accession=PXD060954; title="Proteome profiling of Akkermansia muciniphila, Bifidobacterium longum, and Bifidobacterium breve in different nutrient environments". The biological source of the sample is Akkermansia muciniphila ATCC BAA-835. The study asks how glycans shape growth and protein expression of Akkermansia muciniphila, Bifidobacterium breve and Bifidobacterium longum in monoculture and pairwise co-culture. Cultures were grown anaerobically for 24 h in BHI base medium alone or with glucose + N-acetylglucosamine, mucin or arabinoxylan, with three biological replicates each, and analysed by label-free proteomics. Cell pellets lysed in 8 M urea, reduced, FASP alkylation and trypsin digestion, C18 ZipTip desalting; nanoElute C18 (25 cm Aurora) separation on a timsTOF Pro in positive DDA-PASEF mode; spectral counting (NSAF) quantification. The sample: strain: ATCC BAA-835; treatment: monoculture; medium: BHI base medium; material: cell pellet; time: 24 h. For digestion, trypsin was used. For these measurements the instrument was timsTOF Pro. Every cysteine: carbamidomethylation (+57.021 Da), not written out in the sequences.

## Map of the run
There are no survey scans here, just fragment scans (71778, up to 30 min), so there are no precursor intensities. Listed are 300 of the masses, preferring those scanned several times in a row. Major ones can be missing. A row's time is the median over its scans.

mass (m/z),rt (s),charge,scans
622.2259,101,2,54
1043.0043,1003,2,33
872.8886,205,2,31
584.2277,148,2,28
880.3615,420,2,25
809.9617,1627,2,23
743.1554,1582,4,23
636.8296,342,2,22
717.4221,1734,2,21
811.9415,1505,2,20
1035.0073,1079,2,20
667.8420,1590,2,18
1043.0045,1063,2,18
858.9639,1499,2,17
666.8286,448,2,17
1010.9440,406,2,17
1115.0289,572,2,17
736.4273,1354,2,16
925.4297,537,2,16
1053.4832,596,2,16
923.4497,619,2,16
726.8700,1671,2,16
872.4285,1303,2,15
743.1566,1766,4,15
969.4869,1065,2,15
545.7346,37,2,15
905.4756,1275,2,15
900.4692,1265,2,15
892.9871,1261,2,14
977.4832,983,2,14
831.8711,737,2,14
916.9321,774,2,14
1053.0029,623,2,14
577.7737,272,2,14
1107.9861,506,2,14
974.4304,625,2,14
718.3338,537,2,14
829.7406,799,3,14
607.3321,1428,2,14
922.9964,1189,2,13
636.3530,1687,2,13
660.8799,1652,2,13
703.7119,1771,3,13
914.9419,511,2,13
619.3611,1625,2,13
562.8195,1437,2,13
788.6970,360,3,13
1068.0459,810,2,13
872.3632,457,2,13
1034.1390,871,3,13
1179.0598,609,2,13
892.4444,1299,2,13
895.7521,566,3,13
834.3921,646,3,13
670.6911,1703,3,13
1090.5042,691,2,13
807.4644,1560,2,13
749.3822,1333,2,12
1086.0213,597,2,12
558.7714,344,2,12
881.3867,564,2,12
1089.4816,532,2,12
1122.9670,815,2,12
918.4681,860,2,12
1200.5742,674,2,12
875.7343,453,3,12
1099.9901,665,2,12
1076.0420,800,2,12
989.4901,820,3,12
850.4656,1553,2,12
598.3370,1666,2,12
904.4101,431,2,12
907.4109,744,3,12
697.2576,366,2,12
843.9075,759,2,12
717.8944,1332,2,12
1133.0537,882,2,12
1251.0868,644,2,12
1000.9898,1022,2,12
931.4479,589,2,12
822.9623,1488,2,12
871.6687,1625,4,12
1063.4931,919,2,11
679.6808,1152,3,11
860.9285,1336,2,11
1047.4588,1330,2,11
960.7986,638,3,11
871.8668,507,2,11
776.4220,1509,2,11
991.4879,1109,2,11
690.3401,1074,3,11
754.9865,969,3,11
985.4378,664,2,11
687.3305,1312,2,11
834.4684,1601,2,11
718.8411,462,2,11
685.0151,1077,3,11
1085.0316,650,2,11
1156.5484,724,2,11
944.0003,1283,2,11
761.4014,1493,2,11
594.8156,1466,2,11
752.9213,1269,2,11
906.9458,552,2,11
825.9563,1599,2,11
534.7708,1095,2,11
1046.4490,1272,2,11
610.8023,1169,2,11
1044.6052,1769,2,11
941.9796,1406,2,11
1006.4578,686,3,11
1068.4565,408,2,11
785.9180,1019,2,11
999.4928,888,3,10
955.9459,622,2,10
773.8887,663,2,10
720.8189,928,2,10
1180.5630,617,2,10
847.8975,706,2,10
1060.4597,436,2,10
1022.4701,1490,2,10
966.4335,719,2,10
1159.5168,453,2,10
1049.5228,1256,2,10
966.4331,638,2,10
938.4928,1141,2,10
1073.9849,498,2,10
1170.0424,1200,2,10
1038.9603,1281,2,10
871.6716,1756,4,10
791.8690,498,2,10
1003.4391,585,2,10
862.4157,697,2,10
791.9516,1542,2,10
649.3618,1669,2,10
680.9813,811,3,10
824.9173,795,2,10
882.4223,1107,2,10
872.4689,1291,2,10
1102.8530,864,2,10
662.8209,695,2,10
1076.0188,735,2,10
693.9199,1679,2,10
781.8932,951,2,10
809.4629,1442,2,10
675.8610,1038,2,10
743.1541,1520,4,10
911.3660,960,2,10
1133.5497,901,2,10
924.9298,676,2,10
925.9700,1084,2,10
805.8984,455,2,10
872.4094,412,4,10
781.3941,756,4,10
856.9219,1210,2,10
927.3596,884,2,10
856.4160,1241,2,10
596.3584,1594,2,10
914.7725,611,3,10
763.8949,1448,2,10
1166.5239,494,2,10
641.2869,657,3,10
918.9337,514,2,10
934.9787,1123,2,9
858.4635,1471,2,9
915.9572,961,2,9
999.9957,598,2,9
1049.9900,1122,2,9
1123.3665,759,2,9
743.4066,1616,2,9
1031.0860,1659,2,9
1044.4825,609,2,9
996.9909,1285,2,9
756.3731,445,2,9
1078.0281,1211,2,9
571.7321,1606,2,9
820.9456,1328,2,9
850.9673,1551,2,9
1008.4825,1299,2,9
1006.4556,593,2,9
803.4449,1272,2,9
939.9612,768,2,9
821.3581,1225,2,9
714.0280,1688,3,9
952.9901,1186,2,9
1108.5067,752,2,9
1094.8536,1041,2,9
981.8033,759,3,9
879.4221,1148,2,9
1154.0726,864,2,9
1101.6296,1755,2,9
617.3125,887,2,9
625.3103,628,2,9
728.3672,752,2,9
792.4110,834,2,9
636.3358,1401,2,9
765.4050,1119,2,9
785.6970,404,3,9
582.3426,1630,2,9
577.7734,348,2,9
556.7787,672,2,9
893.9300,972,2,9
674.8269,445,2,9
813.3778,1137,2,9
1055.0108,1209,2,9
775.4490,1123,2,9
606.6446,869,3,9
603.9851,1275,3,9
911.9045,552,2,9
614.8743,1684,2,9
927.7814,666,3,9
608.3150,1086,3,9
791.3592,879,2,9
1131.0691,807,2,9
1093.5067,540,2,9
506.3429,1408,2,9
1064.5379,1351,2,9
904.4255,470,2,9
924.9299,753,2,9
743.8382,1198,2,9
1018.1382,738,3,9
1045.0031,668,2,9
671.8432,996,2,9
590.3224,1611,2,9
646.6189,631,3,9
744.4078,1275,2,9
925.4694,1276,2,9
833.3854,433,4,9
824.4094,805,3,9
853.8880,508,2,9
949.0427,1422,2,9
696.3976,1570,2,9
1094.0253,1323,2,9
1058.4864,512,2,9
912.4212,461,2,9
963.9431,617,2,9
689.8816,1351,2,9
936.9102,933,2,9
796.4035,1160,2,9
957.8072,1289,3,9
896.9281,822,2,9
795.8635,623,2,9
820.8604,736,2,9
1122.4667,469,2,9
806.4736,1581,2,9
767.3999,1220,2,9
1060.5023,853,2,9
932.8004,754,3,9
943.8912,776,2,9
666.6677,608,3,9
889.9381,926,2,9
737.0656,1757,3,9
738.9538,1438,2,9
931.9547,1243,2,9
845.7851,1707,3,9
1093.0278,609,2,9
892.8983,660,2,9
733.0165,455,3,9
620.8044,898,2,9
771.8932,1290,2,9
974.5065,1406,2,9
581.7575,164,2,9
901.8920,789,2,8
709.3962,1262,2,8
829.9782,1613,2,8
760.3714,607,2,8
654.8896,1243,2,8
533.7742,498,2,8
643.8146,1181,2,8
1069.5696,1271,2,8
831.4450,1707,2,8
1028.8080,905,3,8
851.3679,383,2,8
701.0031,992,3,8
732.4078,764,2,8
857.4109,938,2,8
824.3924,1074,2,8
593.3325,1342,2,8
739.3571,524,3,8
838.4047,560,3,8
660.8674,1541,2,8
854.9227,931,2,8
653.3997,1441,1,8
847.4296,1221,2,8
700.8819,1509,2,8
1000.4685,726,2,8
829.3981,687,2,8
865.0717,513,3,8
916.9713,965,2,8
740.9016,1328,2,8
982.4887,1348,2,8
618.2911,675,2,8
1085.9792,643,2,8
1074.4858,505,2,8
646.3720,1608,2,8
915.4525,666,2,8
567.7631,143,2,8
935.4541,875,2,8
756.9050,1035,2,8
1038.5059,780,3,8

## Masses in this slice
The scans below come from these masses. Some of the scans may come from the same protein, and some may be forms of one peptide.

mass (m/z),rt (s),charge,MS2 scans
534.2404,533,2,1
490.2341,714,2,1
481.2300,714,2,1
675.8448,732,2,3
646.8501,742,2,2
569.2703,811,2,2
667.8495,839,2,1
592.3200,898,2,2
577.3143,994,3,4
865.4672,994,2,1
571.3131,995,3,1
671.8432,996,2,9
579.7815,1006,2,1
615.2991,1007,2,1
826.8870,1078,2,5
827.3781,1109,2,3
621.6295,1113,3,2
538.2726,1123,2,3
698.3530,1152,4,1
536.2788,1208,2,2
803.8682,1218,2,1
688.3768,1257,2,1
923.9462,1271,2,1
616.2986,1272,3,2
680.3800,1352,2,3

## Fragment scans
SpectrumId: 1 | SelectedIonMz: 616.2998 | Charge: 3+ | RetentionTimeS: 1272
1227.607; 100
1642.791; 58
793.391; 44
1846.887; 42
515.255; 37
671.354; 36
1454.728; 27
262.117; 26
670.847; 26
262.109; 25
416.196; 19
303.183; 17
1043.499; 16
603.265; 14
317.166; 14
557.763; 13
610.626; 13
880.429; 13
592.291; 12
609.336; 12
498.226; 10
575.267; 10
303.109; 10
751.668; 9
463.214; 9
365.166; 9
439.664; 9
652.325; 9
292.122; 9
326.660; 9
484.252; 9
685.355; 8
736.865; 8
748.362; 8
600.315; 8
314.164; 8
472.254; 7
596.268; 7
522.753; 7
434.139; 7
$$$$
Identified fragments: 1227.607 (y10); 1642.791 (y14); 793.391 (y13++); 1846.887 (precursor); 515.255 (y4); 671.354 (y11++ 13C); 1454.728 (y12); 262.117 (b3); 670.847 (y11++); 416.196 (internal GMNI); 303.183 (y2); 1043.499 (y8); 603.265 (b6-NH3); 557.763 (y9++); 610.626 (precursor-NH3+++); 880.429 (y7); 498.226 (y4-NH3); 303.109 (internal GMN); 463.214 (internal LAYD); 652.325 (y5); 326.660 (y5++); 748.362 (y6-NH3); 472.254 (internal MNIL)
Candidate: GFGMNILAYDLHPDQR (99%)

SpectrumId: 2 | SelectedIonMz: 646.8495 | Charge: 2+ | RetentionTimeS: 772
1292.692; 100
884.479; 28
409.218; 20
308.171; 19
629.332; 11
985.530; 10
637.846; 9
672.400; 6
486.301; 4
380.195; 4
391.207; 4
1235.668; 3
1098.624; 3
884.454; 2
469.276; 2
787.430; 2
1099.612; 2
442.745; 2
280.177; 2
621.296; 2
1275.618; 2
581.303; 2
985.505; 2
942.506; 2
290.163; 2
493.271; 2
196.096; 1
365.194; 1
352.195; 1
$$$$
Identified fragments: 1292.692 (precursor); 884.479 (y8); 409.218 (b4); 308.171 (b3); 985.530 (y9); 637.846 (precursor-H2O++); 672.400 (y6); 486.301 (y4); 391.207 (b4-H2O); 1235.668 (y11); 1098.624 (y10); 469.276 (y4-NH3); 787.430 (y7); 442.745 (y8++); 280.177 (a3); 621.296 (b6); 290.163 (b3-H2O); 493.271 (y9++); 352.195 (internal HLT)
Candidate: GHLTPDSVPLTR (99%)

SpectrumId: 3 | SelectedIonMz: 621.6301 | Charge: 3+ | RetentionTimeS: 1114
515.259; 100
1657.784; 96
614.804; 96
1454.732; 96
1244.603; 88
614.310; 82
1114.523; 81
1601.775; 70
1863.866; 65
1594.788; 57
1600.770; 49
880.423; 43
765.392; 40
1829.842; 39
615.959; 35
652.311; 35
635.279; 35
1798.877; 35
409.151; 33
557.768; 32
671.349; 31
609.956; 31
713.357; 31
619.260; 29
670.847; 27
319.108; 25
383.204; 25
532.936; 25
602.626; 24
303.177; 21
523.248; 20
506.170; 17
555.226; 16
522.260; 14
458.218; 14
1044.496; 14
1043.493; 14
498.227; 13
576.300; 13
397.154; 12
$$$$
Against scan 1, this peptide measures about 15.99 Da heavier. Shared peaks include scan 1's y2, y4, y5, y7, y8, y9++, y11++ and y12.
Identified fragments: 515.259 (y4); 1454.732 (y12); 614.310 (y10++); 1114.523 (y9); 1601.775 (y13); 1594.788 (y14-CH4SO); 880.423 (y7); 765.392 (y6); 615.959 (precursor-NH3+++); 652.311 (y5); 635.279 (y5-NH3); 409.151 (b4); 557.768 (y9++); 671.349 (y11++ 13C); 619.260 (b6-NH3); 670.847 (y11++); 319.108 (internal GM(ox)N); 383.204 (y6++); 602.626 (y15+++); 303.177 (y2); 506.170 (b5-NH3); 1044.496 (y8 13C); 1043.493 (y8); 498.227 (y4-NH3)
Candidate: GFGM(ox)NILAYDLHPDQR (99%)

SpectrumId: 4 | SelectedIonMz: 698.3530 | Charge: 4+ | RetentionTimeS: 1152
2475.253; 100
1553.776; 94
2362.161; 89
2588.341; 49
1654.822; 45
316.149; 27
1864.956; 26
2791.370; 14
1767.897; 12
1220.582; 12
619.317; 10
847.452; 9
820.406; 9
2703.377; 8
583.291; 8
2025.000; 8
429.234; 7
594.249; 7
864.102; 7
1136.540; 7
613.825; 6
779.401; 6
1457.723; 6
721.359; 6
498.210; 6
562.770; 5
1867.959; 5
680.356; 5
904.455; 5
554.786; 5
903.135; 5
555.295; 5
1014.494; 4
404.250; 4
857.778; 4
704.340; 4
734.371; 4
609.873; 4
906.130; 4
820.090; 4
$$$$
Identified fragments: 2475.253 (y22); 1553.776 (y14); 2362.161 (y21); 2588.341 (y23); 1654.822 (y15); 316.149 (b3); 1864.956 (y17); 1767.897 (y16); 619.317 (b11++); 847.452 (y8); 2703.377 (y24); 2025.000 (y18); 429.234 (b4); 594.249 (internal PETEH); 613.825 (y11++); 721.359 (y19+++); 498.210 (internal SLHC); 404.250 (y4); 734.371 (y7)
Candidate: SDIISLHCPLTPETEHLINTDSIGK (99%)

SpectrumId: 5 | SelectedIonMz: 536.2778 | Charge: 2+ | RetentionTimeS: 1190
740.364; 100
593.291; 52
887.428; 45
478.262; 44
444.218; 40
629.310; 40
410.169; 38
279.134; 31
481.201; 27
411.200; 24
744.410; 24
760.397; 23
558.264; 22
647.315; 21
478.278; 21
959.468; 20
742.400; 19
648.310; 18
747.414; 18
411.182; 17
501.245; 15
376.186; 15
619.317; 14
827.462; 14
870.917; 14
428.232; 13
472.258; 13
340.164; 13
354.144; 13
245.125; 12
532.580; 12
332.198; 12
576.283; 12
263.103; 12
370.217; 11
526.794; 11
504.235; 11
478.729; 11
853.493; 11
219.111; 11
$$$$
Identified fragments: 740.364 (y6); 593.291 (y5); 887.428 (y7); 478.262 (y4); 444.218 (y7++); 410.169 (internal FFD); 279.134 (y2); 647.315 (b6-H2O); 332.198 (b3); 576.283 (b5-H2O)
Candidate: IAFFDAKPY (99%)

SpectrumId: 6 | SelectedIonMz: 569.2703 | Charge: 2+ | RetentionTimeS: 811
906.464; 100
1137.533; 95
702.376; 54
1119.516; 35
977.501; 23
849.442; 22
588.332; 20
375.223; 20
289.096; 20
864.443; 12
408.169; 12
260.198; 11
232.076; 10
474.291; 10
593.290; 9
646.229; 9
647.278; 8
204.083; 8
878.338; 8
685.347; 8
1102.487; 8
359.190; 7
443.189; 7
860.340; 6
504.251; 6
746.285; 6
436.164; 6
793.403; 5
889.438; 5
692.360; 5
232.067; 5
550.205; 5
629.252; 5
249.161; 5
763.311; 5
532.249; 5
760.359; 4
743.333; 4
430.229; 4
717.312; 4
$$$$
Identified fragments: 906.464 (y8); 1137.533 (precursor); 702.376 (y6); 977.501 (y9); 849.442 (y7); 588.332 (y5); 375.223 (y3); 289.096 (b3); 408.169 (a4); 260.198 (y2); 232.076 (b2); 474.291 (y4); 204.083 (a2); 878.338 (b8); 685.347 (y6-NH3); 443.189 (internal NNVD); 860.340 (b8-H2O); 746.285 (b7-NH3); 436.164 (b4); 889.438 (y8-NH3); 550.205 (b5); 763.311 (b7)
Candidate: CAGFNNVDLK (99%)

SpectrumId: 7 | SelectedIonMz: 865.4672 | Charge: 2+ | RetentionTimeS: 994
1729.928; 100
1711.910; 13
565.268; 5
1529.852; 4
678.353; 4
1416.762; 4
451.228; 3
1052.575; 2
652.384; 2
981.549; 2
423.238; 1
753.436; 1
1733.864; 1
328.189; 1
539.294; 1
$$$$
Identified fragments: 1729.928 (precursor); 565.268 (b5); 1529.852 (y13); 678.353 (b6); 1416.762 (y12); 451.228 (b4); 1052.575 (y9); 652.384 (y5); 981.549 (y8); 753.436 (y6); 539.294 (y4)
Candidate: EALHNIAEVTLHNIR (99%)

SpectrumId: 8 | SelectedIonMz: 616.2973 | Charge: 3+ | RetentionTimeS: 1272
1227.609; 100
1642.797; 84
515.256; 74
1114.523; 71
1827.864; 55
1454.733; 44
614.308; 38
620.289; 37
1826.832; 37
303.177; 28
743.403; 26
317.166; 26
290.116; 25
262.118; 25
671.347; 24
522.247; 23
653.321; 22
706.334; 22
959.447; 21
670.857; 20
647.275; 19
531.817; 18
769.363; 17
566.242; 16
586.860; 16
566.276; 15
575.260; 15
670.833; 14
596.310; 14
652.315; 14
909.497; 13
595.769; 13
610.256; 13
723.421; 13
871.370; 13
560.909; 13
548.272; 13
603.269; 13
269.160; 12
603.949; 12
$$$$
The same precursor as scan 1 and at about the same time. Recurring here: scan 1's b3, y2, y4, y5, y10, y11++, y12 and y14.
Identified fragments: 1227.609 (y10); 1642.797 (y14); 515.256 (y4); 1114.523 (y9); 1454.733 (y12); 614.308 (y10++); 620.289 (b6); 303.177 (y2); 262.118 (b3); 522.247 (y8++); 670.857 (y11++); 652.315 (y5); 548.272 (y14+++)
Candidate: GFGMNILAYDLHPDQR (99%)

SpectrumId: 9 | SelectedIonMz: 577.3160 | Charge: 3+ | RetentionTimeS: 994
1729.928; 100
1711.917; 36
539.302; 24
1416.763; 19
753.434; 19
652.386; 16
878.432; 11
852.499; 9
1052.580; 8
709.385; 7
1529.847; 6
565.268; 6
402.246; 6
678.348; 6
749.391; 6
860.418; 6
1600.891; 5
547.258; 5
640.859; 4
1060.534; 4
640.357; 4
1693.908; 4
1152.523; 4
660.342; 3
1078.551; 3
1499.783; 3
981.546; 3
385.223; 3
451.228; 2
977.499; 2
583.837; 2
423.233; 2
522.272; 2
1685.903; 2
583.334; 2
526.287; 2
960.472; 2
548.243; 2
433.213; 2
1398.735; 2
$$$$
The same neutral mass as scan 7, in a different charge state and at about the same time. Shared peaks include scan 7's b6, y4, y5, y6, y8, y9, y12 and y13.
Identified fragments: 1729.928 (precursor); 539.302 (y4); 1416.763 (y12); 753.434 (y6); 652.386 (y5); 878.432 (b8); 852.499 (y7); 1052.580 (y9); 1529.847 (y13); 565.268 (b5); 402.246 (y3); 678.348 (b6); 749.391 (b7); 860.418 (b8-H2O); 1600.891 (y14); 547.258 (b5-H2O); 640.859 (y11++ 13C); 1060.534 (b10-H2O); 640.357 (y11++); 660.342 (b6-H2O); 1078.551 (b10); 981.546 (y8); 451.228 (b4); 977.499 (b9); 583.837 (y10++ 13C); 423.233 (a4); 522.272 (y4-NH3); 583.334 (y10++); 960.472 (b9-NH3); 548.243 (b5-NH3); 433.213 (b4-H2O)
Candidate: EALHNIAEVTLHNIR (99%)

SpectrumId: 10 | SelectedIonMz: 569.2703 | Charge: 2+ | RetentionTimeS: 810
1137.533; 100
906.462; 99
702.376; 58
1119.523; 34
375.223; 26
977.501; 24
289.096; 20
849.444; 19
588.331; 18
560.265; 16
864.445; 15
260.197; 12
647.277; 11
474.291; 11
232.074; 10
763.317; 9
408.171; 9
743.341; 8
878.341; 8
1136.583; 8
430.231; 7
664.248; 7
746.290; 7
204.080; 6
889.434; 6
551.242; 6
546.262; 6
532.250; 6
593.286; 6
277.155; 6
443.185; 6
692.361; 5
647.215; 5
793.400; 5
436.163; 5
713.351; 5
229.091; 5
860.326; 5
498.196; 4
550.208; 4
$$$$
The same precursor as scan 6 and at about the same time. Shared peaks include scan 6's y2, y3, y4, y5, y6, y7, y8 and y9.
Identified fragments: 1137.533 (precursor); 906.462 (y8); 702.376 (y6); 375.223 (y3); 977.501 (y9); 289.096 (b3); 849.444 (y7); 588.331 (y5); 560.265 (precursor-H2O++); 260.197 (y2); 474.291 (y4); 232.074 (b2); 763.317 (b7); 408.171 (a4); 878.341 (b8); 664.248 (b6); 746.290 (b7-NH3); 204.080 (a2); 889.434 (y8-NH3); 443.185 (internal NNVD); 647.215 (b6-NH3); 436.163 (b4); 229.091 (internal NN); 860.326 (b8-H2O); 550.208 (b5)
Candidate: CAGFNNVDLK (99%)

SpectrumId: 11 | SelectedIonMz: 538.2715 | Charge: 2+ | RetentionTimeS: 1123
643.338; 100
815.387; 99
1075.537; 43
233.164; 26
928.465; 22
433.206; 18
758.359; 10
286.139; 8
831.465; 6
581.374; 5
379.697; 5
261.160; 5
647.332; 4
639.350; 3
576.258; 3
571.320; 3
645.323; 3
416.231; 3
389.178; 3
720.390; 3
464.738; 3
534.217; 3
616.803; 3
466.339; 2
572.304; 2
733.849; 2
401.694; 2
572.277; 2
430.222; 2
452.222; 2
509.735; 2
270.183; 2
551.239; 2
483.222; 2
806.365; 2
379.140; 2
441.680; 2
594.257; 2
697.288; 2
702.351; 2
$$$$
Identified fragments: 643.338 (y5); 815.387 (y7); 1075.537 (precursor); 233.164 (a2); 928.465 (y8); 433.206 (b4); 758.359 (y6); 286.139 (internal LGD); 261.160 (b2); 464.738 (y8++)
Candidate: FLGDPEEIR (98%)

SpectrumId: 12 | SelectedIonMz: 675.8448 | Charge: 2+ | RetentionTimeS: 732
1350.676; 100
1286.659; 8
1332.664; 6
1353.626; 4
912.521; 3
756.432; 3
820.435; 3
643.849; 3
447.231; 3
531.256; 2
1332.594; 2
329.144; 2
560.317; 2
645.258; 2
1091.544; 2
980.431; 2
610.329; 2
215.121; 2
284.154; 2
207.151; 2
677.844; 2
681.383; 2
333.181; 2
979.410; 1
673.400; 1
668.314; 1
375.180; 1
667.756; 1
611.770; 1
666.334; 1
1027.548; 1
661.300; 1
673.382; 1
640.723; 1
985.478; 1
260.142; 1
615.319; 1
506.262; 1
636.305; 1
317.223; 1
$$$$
Identified fragments: 912.521 (y9-CH4SO); 756.432 (y7-CH4SO); 820.435 (y7); 643.849 (precursor-CH4SO++); 447.231 (y4); 531.256 (b5); 560.317 (y5); 1091.544 (y10); 610.329 (y11++); 673.400 (y6); 1027.548 (y10-CH4SO); 260.142 (b2)
Candidate: MKDGVM(ox)IINTGR (90%)

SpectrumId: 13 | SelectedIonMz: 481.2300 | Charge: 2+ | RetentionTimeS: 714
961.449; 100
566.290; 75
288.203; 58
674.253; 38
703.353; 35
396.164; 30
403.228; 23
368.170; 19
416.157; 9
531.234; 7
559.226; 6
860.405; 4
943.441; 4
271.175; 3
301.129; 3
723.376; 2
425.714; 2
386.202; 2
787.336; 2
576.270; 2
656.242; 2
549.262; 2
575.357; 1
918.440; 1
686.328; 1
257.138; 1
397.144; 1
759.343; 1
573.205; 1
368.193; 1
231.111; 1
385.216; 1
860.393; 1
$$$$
Identified fragments: 961.449 (precursor); 566.290 (y4); 288.203 (y2); 674.253 (b5); 703.353 (y5); 396.164 (b3); 403.228 (y3); 368.170 (a3); 416.157 (internal HYD); 531.234 (a4); 559.226 (b4); 271.175 (y2-NH3); 301.129 (internal HY); 425.714 (y6++); 386.202 (y3-NH3); 787.336 (b6); 656.242 (b5-H2O); 549.262 (y4-NH3); 686.328 (y5-NH3); 759.343 (a6); 231.111 (a2); 385.216 (y3-H2O)
Candidate: (pyro)-EFHYDIR (90%)

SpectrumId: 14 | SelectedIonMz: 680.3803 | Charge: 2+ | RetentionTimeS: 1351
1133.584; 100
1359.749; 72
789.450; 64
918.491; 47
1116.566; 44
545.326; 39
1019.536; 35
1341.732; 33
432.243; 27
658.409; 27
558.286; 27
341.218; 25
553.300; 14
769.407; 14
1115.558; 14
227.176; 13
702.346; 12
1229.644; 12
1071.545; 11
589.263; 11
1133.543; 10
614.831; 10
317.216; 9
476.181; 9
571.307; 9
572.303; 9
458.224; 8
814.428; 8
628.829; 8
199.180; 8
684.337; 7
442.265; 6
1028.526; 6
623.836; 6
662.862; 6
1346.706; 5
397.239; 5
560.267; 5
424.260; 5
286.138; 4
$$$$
Identified fragments: 1133.584 (y10); 1359.749 (precursor); 789.450 (y7); 918.491 (y8); 545.326 (y5); 1019.536 (y9); 432.243 (y4); 658.409 (y6); 558.286 (y10-H2O++); 341.218 (b3); 553.300 (b5-H2O); 227.176 (b2); 702.346 (b6); 1229.644 (y11-NH3); 614.831 (y11-H2O++); 317.216 (y3); 476.181 (internal NTEM); 571.307 (b5); 458.224 (internal INTE); 199.180 (a2); 684.337 (b6-H2O); 442.265 (b4); 623.836 (y11++); 286.138 (internal IDG)
Candidate: LINTEMLIDGLK (99%)

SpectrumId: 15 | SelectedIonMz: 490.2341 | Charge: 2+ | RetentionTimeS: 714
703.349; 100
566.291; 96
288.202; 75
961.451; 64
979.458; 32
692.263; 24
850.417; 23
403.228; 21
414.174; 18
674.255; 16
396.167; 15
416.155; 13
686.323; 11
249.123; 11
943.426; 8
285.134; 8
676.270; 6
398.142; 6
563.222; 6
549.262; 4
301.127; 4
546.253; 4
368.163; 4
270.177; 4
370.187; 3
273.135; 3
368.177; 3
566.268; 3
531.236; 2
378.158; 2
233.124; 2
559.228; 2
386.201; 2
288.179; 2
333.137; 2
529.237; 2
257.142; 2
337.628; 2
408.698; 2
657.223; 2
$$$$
Relative to scan 13, the neutral mass is about 18.01 Da heavier. Recurring here: that scan's y2, y3, y4 and y5. Shifted by that mass: scan 13's b3 to 414.174, b5 to 692.263.
Identified fragments: 703.349 (y5); 566.291 (y4); 288.202 (y2); 979.458 (precursor); 692.263 (b5); 850.417 (y6); 403.228 (y3); 414.174 (b3); 674.255 (b5-H2O); 396.167 (b3-H2O); 416.155 (internal HYD); 686.323 (y5-NH3); 249.123 (a2); 285.134 (internal FH); 563.222 (internal FHYD); 549.262 (y4-NH3); 301.127 (internal HY); 273.135 (internal HY-CO); 559.228 (b4-H2O); 386.201 (y3-NH3); 529.237 (internal HYDI); 337.628 (b5-H2O++)
Candidate: EFHYDIR (99%)

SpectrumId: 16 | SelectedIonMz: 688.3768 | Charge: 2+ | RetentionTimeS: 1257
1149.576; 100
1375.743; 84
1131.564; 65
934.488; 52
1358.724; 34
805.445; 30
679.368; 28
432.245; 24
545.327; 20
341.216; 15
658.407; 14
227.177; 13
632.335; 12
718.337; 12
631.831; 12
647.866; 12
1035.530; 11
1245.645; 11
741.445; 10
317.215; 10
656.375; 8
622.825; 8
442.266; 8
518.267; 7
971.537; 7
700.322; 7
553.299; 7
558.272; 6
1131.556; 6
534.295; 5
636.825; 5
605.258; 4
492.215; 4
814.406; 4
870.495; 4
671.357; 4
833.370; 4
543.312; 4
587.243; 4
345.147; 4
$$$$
Relative to scan 14, the neutral mass is about 15.99 Da heavier. The peaks in common include scan 14's b2, b3, b4, y3, y4, y5 and y6. Shifted by that mass: that scan's b6 to 718.337, y7 to 805.445, y8 to 934.488, y9 to 1035.530, y10 to 1149.576.
Identified fragments: 1149.576 (y10); 1375.743 (precursor); 1131.564 (y10-H2O); 934.488 (y8); 805.445 (y7); 679.368 (precursor-H2O++); 432.245 (y4); 545.327 (y5); 341.216 (b3); 658.407 (y6); 227.177 (b2); 632.335 (y11++ 13C); 718.337 (b6); 631.831 (y11++); 1035.530 (y9); 1245.645 (y11-NH3); 741.445 (y7-CH4SO); 317.215 (y3); 656.375 (precursor-CH4SO++); 622.825 (y11-H2O++); 442.266 (b4); 518.267 (y9++); 971.537 (y9-CH4SO); 700.322 (b6-H2O); 553.299 (b5-H2O); 814.406 (b7-NH3)
Candidate: LINTEM(ox)LIDGLK (99%)

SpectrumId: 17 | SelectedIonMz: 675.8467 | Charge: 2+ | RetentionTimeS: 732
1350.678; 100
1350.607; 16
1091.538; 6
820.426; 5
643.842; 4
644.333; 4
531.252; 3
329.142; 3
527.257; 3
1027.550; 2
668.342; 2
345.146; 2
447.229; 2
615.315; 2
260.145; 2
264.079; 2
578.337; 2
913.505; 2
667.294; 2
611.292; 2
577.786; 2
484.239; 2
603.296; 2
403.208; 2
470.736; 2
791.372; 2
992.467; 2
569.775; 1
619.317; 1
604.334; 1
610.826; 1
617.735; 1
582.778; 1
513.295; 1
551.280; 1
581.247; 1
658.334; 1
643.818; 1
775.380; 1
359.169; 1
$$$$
The same precursor as scan 12 and at about the same time. Recurring here: scan 12's b2, b5, y4, y7 and y10.
Identified fragments: 1350.678 (precursor); 1091.538 (y10); 820.426 (y7); 643.842 (precursor-CH4SO++); 531.252 (b5); 1027.550 (y10-CH4SO); 447.229 (y4); 260.145 (b2); 791.372 (b7); 551.280 (b10-H2O++)
Candidate: MKDGVM(ox)IINTGR (90%)

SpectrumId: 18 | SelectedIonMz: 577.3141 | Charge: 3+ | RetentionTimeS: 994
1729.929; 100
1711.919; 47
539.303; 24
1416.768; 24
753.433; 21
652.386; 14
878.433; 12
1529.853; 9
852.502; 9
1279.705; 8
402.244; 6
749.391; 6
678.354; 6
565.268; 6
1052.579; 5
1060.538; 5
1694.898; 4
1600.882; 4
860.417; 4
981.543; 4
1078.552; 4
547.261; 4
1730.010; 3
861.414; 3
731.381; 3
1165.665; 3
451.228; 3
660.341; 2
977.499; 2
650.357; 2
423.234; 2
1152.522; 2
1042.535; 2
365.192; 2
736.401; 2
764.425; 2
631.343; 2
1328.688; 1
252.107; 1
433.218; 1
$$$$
The same neutral mass as scan 7, in a different charge state and at about the same time. Shared peaks include scan 7's b6, y4, y5, y6, y8, y9, y12 and y13.
Identified fragments: 1729.929 (precursor); 539.303 (y4); 1416.768 (y12); 753.433 (y6); 652.386 (y5); 878.433 (b8); 1529.853 (y13); 852.502 (y7); 1279.705 (y11); 402.244 (y3); 749.391 (b7); 678.354 (b6); 565.268 (b5); 1052.579 (y9); 1060.538 (b10-H2O); 1600.882 (y14); 860.417 (b8-H2O); 981.543 (y8); 1078.552 (b10); 547.261 (b5-H2O); 861.414 (b8-NH3); 731.381 (b7-H2O); 1165.665 (y10); 451.228 (b4); 660.341 (b6-H2O); 977.499 (b9); 650.357 (a6); 423.234 (a4); 365.192 (internal LHN); 736.401 (y6-NH3); 1328.688 (b12); 252.107 (internal HN); 433.218 (b4-H2O)
Candidate: EALHNIAEVTLHNIR (99%)

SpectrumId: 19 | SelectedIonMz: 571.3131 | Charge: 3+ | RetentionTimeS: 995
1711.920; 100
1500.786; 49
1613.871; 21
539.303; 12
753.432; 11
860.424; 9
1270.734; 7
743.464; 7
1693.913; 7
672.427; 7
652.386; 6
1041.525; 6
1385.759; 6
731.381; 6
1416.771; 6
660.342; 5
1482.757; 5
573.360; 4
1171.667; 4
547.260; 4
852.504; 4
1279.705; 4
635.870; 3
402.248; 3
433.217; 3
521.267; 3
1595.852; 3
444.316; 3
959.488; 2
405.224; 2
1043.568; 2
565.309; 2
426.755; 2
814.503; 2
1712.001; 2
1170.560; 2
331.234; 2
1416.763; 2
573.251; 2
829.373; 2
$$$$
Against scan 7, the neutral mass is about 18.00 Da lighter. Recurring here: that scan's y4, y5, y6 and y12. Shifted by that mass: scan 7's b4 to 433.217, b5 to 547.260, b6 to 660.342.
Identified fragments: 1711.920 (precursor); 539.303 (y4); 753.432 (y6); 860.424 (b8); 652.386 (y5); 731.381 (b7); 1416.771 (y12); 660.342 (b6); 547.260 (b5); 852.504 (y7); 1279.705 (y11); 402.248 (y3); 433.217 (b4); 959.488 (b9); 405.224 (a4); 565.309 (precursor-H2O+++); 426.755 (y7++)
Candidate: (pyro)-EALHNIAEVTLHNIR (65%) / anything else (35%)

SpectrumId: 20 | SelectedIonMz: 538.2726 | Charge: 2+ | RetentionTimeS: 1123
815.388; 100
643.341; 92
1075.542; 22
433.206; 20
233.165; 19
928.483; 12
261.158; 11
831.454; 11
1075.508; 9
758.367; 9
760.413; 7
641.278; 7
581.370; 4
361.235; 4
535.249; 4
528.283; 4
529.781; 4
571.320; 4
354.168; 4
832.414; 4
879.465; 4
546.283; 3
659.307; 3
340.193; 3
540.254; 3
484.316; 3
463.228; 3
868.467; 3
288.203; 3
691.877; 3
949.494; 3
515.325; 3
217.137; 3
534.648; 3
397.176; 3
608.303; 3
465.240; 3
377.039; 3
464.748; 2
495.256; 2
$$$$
Same precursor as scan 11 and at about the same time. Recurring here: that scan's b2, b4, y5, y6, y7, y8 and y8++.
Identified fragments: 815.388 (y7); 643.341 (y5); 1075.542 (precursor); 433.206 (b4); 233.165 (a2); 928.483 (y8); 261.158 (b2); 758.367 (y6); 528.283 (y4-H2O); 546.283 (y4); 659.307 (b6); 288.203 (y2); 464.748 (y8++)
Candidate: FLGDPEEIR (99%)

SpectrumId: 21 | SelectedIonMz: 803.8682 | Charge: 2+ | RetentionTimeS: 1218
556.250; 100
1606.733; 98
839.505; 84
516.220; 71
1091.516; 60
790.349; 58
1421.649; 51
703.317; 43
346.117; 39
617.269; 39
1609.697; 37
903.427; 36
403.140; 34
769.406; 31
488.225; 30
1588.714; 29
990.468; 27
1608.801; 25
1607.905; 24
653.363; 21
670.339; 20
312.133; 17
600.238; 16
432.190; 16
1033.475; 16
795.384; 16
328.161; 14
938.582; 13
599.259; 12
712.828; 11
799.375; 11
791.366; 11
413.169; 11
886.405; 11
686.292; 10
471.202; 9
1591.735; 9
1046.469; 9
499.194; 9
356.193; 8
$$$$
Identified fragments: 556.250 (y5); 1606.733 (precursor); 516.220 (b5); 1091.516 (y10); 790.349 (y7); 1421.649 (y13); 703.317 (y6); 346.117 (b3); 617.269 (b6); 903.427 (y8); 403.140 (b4); 488.225 (a5); 990.468 (y9); 600.238 (b6-NH3); 432.190 (internal CGIT); 1033.475 (b10-H2O); 328.161 (y3); 599.259 (b6-H2O); 799.375 (b8-H2O); 886.405 (b9-H2O); 686.292 (b7-H2O); 499.194 (b5-NH3)
Candidate: NACGITSLSFPMTAH (99%)

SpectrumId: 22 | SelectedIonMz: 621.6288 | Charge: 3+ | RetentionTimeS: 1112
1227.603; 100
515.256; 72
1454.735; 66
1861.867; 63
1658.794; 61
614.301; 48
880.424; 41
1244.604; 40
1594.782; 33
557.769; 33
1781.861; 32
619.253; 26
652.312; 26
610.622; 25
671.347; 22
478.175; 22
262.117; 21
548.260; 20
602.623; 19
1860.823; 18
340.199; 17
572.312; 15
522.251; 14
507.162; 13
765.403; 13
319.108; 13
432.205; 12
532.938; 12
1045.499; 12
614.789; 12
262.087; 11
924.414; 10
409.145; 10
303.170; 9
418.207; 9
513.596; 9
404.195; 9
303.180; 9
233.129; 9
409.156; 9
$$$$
Same precursor as scan 3 and at about the same time. Shared peaks include scan 3's y4, y5, y6, y7, y9++, y10++, y12 and y15+++.
Identified fragments: 1227.603 (y10); 515.256 (y4); 1454.735 (y12); 1658.794 (y14); 614.301 (y10++); 880.424 (y7); 557.769 (y9++); 619.253 (b6-NH3); 652.312 (y5); 262.117 (b3); 602.623 (y15+++); 522.251 (y8++); 765.403 (y6); 319.108 (internal GM(ox)N); 432.205 (y7-NH3++); 262.087 (internal M(ox)N); 418.207 (y3); 303.180 (y2); 409.156 (b4)
Candidate: GFGM(ox)NILAYDLHPDQR (99%)

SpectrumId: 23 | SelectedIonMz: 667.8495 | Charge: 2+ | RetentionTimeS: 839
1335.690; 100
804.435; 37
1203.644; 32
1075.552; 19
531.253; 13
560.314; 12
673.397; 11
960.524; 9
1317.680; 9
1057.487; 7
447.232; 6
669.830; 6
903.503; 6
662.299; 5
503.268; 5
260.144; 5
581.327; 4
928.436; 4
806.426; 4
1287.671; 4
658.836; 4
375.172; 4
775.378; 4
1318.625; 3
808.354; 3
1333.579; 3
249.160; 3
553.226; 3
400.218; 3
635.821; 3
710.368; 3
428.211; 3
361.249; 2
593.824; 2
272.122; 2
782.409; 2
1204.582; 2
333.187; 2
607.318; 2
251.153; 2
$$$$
Against scan 12, the neutral mass is about 15.99 Da lighter. Recurring here: scan 12's b2, b5, y4, y5 and y6. Shifted by that mass: that scan's y7 to 804.435, y10 to 1075.552.
Identified fragments: 804.435 (y7); 1203.644 (y11); 1075.552 (y10); 531.253 (b5); 560.314 (y5); 673.397 (y6); 960.524 (y9); 447.232 (y4); 903.503 (y8); 662.299 (b6); 260.144 (b2); 658.836 (precursor-H2O++); 375.172 (b3); 775.378 (b7); 400.218 (internal KDGV); 593.824 (y11-NH3++); 272.122 (internal DGV); 333.187 (y3)
Candidate: MKDGVMIINTGR (99%)
Probably mixed in: YLEM(ox)AEGYITK (2+, m/z 667.32): 553.226 (b4); 581.327 (y5); 710.368 (y6); 928.436 (y8); 1057.487 (y9)

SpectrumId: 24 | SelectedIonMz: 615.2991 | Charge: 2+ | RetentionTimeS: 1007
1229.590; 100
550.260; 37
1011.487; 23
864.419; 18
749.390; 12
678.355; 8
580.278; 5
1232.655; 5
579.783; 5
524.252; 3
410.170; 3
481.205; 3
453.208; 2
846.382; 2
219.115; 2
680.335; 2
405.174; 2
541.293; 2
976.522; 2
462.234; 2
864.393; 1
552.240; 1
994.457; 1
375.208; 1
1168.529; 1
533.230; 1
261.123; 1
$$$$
Identified fragments: 1229.590 (precursor); 550.260 (y4); 1011.487 (y8); 864.419 (y7); 749.390 (y6); 678.355 (y5); 579.783 (y9++); 524.252 (a5); 410.170 (internal FFD); 481.205 (b4); 453.208 (y3); 219.115 (b2); 680.335 (b6); 462.234 (internal FDAK); 552.240 (b5); 994.457 (y8-NH3); 533.230 (y4-NH3); 261.123 (internal PY)
Candidate: AFFDAKPYDR (99%)

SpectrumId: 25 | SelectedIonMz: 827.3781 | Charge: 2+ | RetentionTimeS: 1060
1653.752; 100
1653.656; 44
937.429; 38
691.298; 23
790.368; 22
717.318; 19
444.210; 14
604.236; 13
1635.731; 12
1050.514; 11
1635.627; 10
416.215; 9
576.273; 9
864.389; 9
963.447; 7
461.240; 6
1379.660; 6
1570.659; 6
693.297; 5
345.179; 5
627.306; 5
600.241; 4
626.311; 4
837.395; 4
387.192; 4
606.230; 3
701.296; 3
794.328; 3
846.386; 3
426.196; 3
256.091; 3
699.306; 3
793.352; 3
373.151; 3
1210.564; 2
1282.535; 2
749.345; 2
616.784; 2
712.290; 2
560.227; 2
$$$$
Identified fragments: 1653.752 (precursor); 937.429 (y8); 691.298 (y6); 790.368 (y7); 717.318 (b7); 444.210 (b5); 604.236 (b6); 1050.514 (y9); 416.215 (a5); 576.273 (y5); 864.389 (b8); 963.447 (b9); 461.240 (y4); 846.386 (b8-H2O); 426.196 (b5-H2O); 256.091 (b3-H2O); 699.306 (b7-H2O); 1210.564 (y10)
Candidate: GTDVACIFVN(deam)DTANR (98%)

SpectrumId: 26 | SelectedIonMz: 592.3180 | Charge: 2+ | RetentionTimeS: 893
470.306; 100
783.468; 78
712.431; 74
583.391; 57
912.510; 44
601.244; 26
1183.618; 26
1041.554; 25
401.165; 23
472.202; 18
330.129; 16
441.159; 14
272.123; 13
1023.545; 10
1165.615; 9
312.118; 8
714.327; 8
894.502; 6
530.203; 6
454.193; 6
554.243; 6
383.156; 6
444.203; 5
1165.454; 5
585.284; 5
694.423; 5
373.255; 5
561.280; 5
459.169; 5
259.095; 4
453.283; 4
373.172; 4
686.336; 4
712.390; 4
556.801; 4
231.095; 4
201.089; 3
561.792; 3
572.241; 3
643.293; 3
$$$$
Identified fragments: 470.306 (y4); 783.468 (y7); 712.431 (y6); 583.391 (y5); 912.510 (y8); 601.244 (b6); 1041.554 (y9); 401.165 (b4); 472.202 (b5); 330.129 (internal AEE); 272.123 (b3); 1023.545 (y9-H2O); 312.118 (internal AEE-H2O); 714.327 (b7); 894.502 (y8-H2O); 454.193 (b5-H2O); 383.156 (b4-H2O); 694.423 (y6-H2O); 373.255 (y3); 459.169 (internal EEAE); 453.283 (y4-NH3); 373.172 (a4); 686.336 (a7); 556.801 (y10++)
Candidate: AAEEAELPVVR (99%)

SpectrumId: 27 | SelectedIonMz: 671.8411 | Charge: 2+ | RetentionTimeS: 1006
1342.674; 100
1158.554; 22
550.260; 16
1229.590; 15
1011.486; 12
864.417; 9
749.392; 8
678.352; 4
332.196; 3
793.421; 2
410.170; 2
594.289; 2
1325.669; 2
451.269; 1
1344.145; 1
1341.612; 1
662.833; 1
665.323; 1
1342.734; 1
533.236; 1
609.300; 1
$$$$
Relative to scan 24, the neutral mass is about 113.08 Da heavier. Recurring here: scan 24's y4, y5, y6, y7 and y8. Moved by the same mass: that scan's b2 to 332.196 (b3 here), b4 to 594.289 (b5 here), b5 to 665.323 (b6 here), b6 to 793.421 (b7 here).
Identified fragments: 1342.674 (precursor); 1158.554 (y9); 550.260 (y4); 1229.590 (y10); 1011.486 (y8); 864.417 (y7); 749.392 (y6); 678.352 (y5); 332.196 (b3); 793.421 (b7); 410.170 (internal FFD); 594.289 (b5); 662.833 (precursor-H2O++); 665.323 (b6); 533.236 (y4-NH3)
Candidate: IAFFDAKPYDR (99%)

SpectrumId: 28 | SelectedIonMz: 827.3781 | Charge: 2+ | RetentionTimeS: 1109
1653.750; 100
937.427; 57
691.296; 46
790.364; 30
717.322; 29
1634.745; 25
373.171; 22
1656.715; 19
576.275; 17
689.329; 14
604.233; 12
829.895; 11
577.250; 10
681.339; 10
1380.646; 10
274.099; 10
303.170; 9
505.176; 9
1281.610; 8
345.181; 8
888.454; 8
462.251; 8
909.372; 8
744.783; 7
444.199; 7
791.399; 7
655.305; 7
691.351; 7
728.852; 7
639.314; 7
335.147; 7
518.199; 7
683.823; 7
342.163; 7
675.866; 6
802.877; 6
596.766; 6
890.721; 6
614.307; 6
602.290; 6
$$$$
Same precursor as scan 25. Shared peaks include scan 25's b5, b6, b7, y5, y6, y7 and y8.
Identified fragments: 1653.750 (precursor); 937.427 (y8); 691.296 (y6); 790.364 (y7); 717.322 (b7); 373.171 (b4); 576.275 (y5); 604.233 (b6); 1380.646 (y12); 274.099 (b3); 1281.610 (y11); 444.199 (b5); 596.766 (y10-H2O++)
Candidate: GTDVACIFVN(deam)DTANR (65%) / GTDVACIFVNDTAN(deam)R (30%)

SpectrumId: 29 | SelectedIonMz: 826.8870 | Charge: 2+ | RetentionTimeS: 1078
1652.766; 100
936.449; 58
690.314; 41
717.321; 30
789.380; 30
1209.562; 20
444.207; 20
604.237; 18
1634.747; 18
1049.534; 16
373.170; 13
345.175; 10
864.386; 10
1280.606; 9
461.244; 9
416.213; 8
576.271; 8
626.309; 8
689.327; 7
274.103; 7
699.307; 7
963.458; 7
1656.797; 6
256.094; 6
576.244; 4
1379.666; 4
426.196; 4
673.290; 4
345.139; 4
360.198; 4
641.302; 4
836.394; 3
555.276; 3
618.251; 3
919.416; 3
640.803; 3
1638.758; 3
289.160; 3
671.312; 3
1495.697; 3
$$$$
Relative to scan 25, the neutral mass is about 0.98 Da lighter. The peaks in common include scan 25's b5, b6, b7, b8, b9, y4 and y5. Moved by the same mass: scan 25's y6 to 690.314, y7 to 789.380, y8 to 936.449, y9 to 1049.534, y10 to 1209.562.
Identified fragments: 1652.766 (precursor); 936.449 (y8); 690.314 (y6); 717.321 (b7); 789.380 (y7); 1209.562 (y10); 444.207 (b5); 604.237 (b6); 1049.534 (y9); 373.170 (b4); 345.175 (a4); 864.386 (b8); 1280.606 (y11); 461.244 (y4); 416.213 (a5); 576.271 (y5); 689.327 (a7); 274.103 (b3); 699.307 (b7-H2O); 963.458 (b9); 256.094 (b3-H2O); 576.244 (a6); 1379.666 (y12); 426.196 (b5-H2O); 673.290 (y6-NH3); 360.198 (y3); 641.302 (y11++ 13C); 836.394 (a8); 919.416 (y8-NH3); 640.803 (y11++); 289.160 (y2)
Candidate: GTDVACIFVNDTANR (99%)

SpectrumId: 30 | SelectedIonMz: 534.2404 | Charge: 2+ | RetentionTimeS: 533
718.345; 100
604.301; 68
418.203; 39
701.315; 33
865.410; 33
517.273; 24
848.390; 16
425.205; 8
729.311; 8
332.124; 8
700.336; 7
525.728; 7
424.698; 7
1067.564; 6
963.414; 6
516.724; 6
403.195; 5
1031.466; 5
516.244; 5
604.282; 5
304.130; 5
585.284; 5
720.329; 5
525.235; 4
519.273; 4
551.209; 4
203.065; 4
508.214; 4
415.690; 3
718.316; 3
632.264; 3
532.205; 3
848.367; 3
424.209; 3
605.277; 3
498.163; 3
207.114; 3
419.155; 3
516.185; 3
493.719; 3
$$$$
Identified fragments: 718.345 (y6); 604.301 (y5); 418.203 (y3); 701.315 (y6-NH3); 865.410 (y7); 517.273 (y4); 848.390 (y7-NH3); 332.124 (b3-H2O); 700.336 (y6-H2O); 525.728 (precursor-NH3++); 424.698 (y7-NH3++); 525.235 (precursor-H2O++); 551.209 (b5); 203.065 (b2); 632.264 (b6-H2O); 424.209 (y7-H2O++)
Candidate: DSFNSVNER (99%)

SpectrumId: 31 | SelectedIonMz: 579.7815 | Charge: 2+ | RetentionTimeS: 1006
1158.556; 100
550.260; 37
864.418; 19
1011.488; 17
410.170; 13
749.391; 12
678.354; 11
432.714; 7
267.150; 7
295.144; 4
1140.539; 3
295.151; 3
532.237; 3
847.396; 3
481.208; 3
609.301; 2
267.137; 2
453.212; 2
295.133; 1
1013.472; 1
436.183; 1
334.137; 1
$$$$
Compared with scan 24, the neutral mass is about 71.04 Da lighter. Recurring here: scan 24's y3, y4, y5, y6, y7 and y8. Shifted by that mass: that scan's b4 to 410.170 (b3 here), b5 to 481.208 (b4 here), b6 to 609.301 (b5 here).
Identified fragments: 1158.556 (precursor); 550.260 (y4); 864.418 (y7); 1011.488 (y8); 410.170 (b3); 749.391 (y6); 678.354 (y5); 432.714 (y7++); 267.150 (a2); 295.144 (b2); 847.396 (y7-NH3); 481.208 (b4); 609.301 (b5); 453.212 (y3); 436.183 (y3-NH3); 334.137 (internal FDA)
Candidate: FFDAKPYDR (99%)

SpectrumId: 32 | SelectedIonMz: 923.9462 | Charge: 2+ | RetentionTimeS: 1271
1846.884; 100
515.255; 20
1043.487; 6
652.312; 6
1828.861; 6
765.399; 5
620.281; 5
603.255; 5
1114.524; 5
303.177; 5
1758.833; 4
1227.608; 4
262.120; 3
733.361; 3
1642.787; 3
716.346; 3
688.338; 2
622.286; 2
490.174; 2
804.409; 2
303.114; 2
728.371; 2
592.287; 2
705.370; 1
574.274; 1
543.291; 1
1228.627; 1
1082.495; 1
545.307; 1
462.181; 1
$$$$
Same neutral mass as scan 1, in a different charge state and at about the same time. Recurring here: that scan's b3, y2, y4, y5, y8, y10 and y14.
Identified fragments: 1846.884 (precursor); 515.255 (y4); 1043.487 (y8); 652.312 (y5); 765.399 (y6); 620.281 (b6); 603.255 (b6-NH3); 1114.524 (y9); 303.177 (y2); 1227.608 (y10); 262.120 (b3); 733.361 (b7); 1642.787 (y14); 716.346 (b7-NH3); 490.174 (b5-NH3); 804.409 (b8); 303.114 (internal GMN); 592.287 (a6); 705.370 (a7); 1082.495 (b10)
Candidate: GFGMNILAYDLHPDQR (99%)

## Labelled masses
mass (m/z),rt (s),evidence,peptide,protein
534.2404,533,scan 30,DSFNSVNER,gpmA
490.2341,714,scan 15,EFHYDIR,gpmA
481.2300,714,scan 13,(pyro)-EFHYDIR,gpmA
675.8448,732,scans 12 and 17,MKDGVM(ox)IINTGR,gpmA
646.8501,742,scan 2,GHLTPDSVPLTR,gpmA
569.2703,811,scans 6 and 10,CAGFNNVDLK,gpmA
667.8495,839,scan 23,MKDGVMIINTGR,gpmA
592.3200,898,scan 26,AAEEAELPVVR,gpmA
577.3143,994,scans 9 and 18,EALHNIAEVTLHNIR,gpmA
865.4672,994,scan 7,EALHNIAEVTLHNIR,gpmA
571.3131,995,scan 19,(pyro)-EALHNIAEVTLHNIR (uncertain),"gpmA, if the peptide is right"
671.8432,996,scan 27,IAFFDAKPYDR,gpmA
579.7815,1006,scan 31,FFDAKPYDR,gpmA
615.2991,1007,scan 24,AFFDAKPYDR,gpmA
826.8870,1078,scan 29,GTDVACIFVNDTANR,gpmA
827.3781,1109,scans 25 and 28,GTDVACIFVN(deam)DTANR,gpmA
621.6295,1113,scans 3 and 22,GFGM(ox)NILAYDLHPDQR,gpmA
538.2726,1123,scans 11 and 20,FLGDPEEIR,gpmA
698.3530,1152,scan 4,SDIISLHCPLTPETEHLINTDSIGK,gpmA
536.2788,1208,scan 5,IAFFDAKPY,gpmA
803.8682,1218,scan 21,NACGITSLSFPMTAH,gpmA
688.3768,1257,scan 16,LINTEM(ox)LIDGLK,gpmA
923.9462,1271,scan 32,GFGMNILAYDLHPDQR,gpmA
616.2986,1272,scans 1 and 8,GFGMNILAYDLHPDQR,gpmA
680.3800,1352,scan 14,LINTEMLIDGLK,gpmA

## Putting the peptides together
- Scans 1, 2, 3, 4, 5, 6, 7, 8, 9, 10, 11, 12, 13, 14, 15, 16, 17, 18, 20, 21, 22, 23, 24, 25, 26, 27, 28, 29, 30, 31 and 32: 17 peptides of 2,3-bisphosphoglycerate-dependent phosphoglycerate mutase (gpmA, B2UQ72). These scans cover residues 227-235, 251-265, 269-295, 299-325, 343-363, 432-447, 466-502, 505-516 and 570-584 of its 601 residues. Scan 19 may belong here too.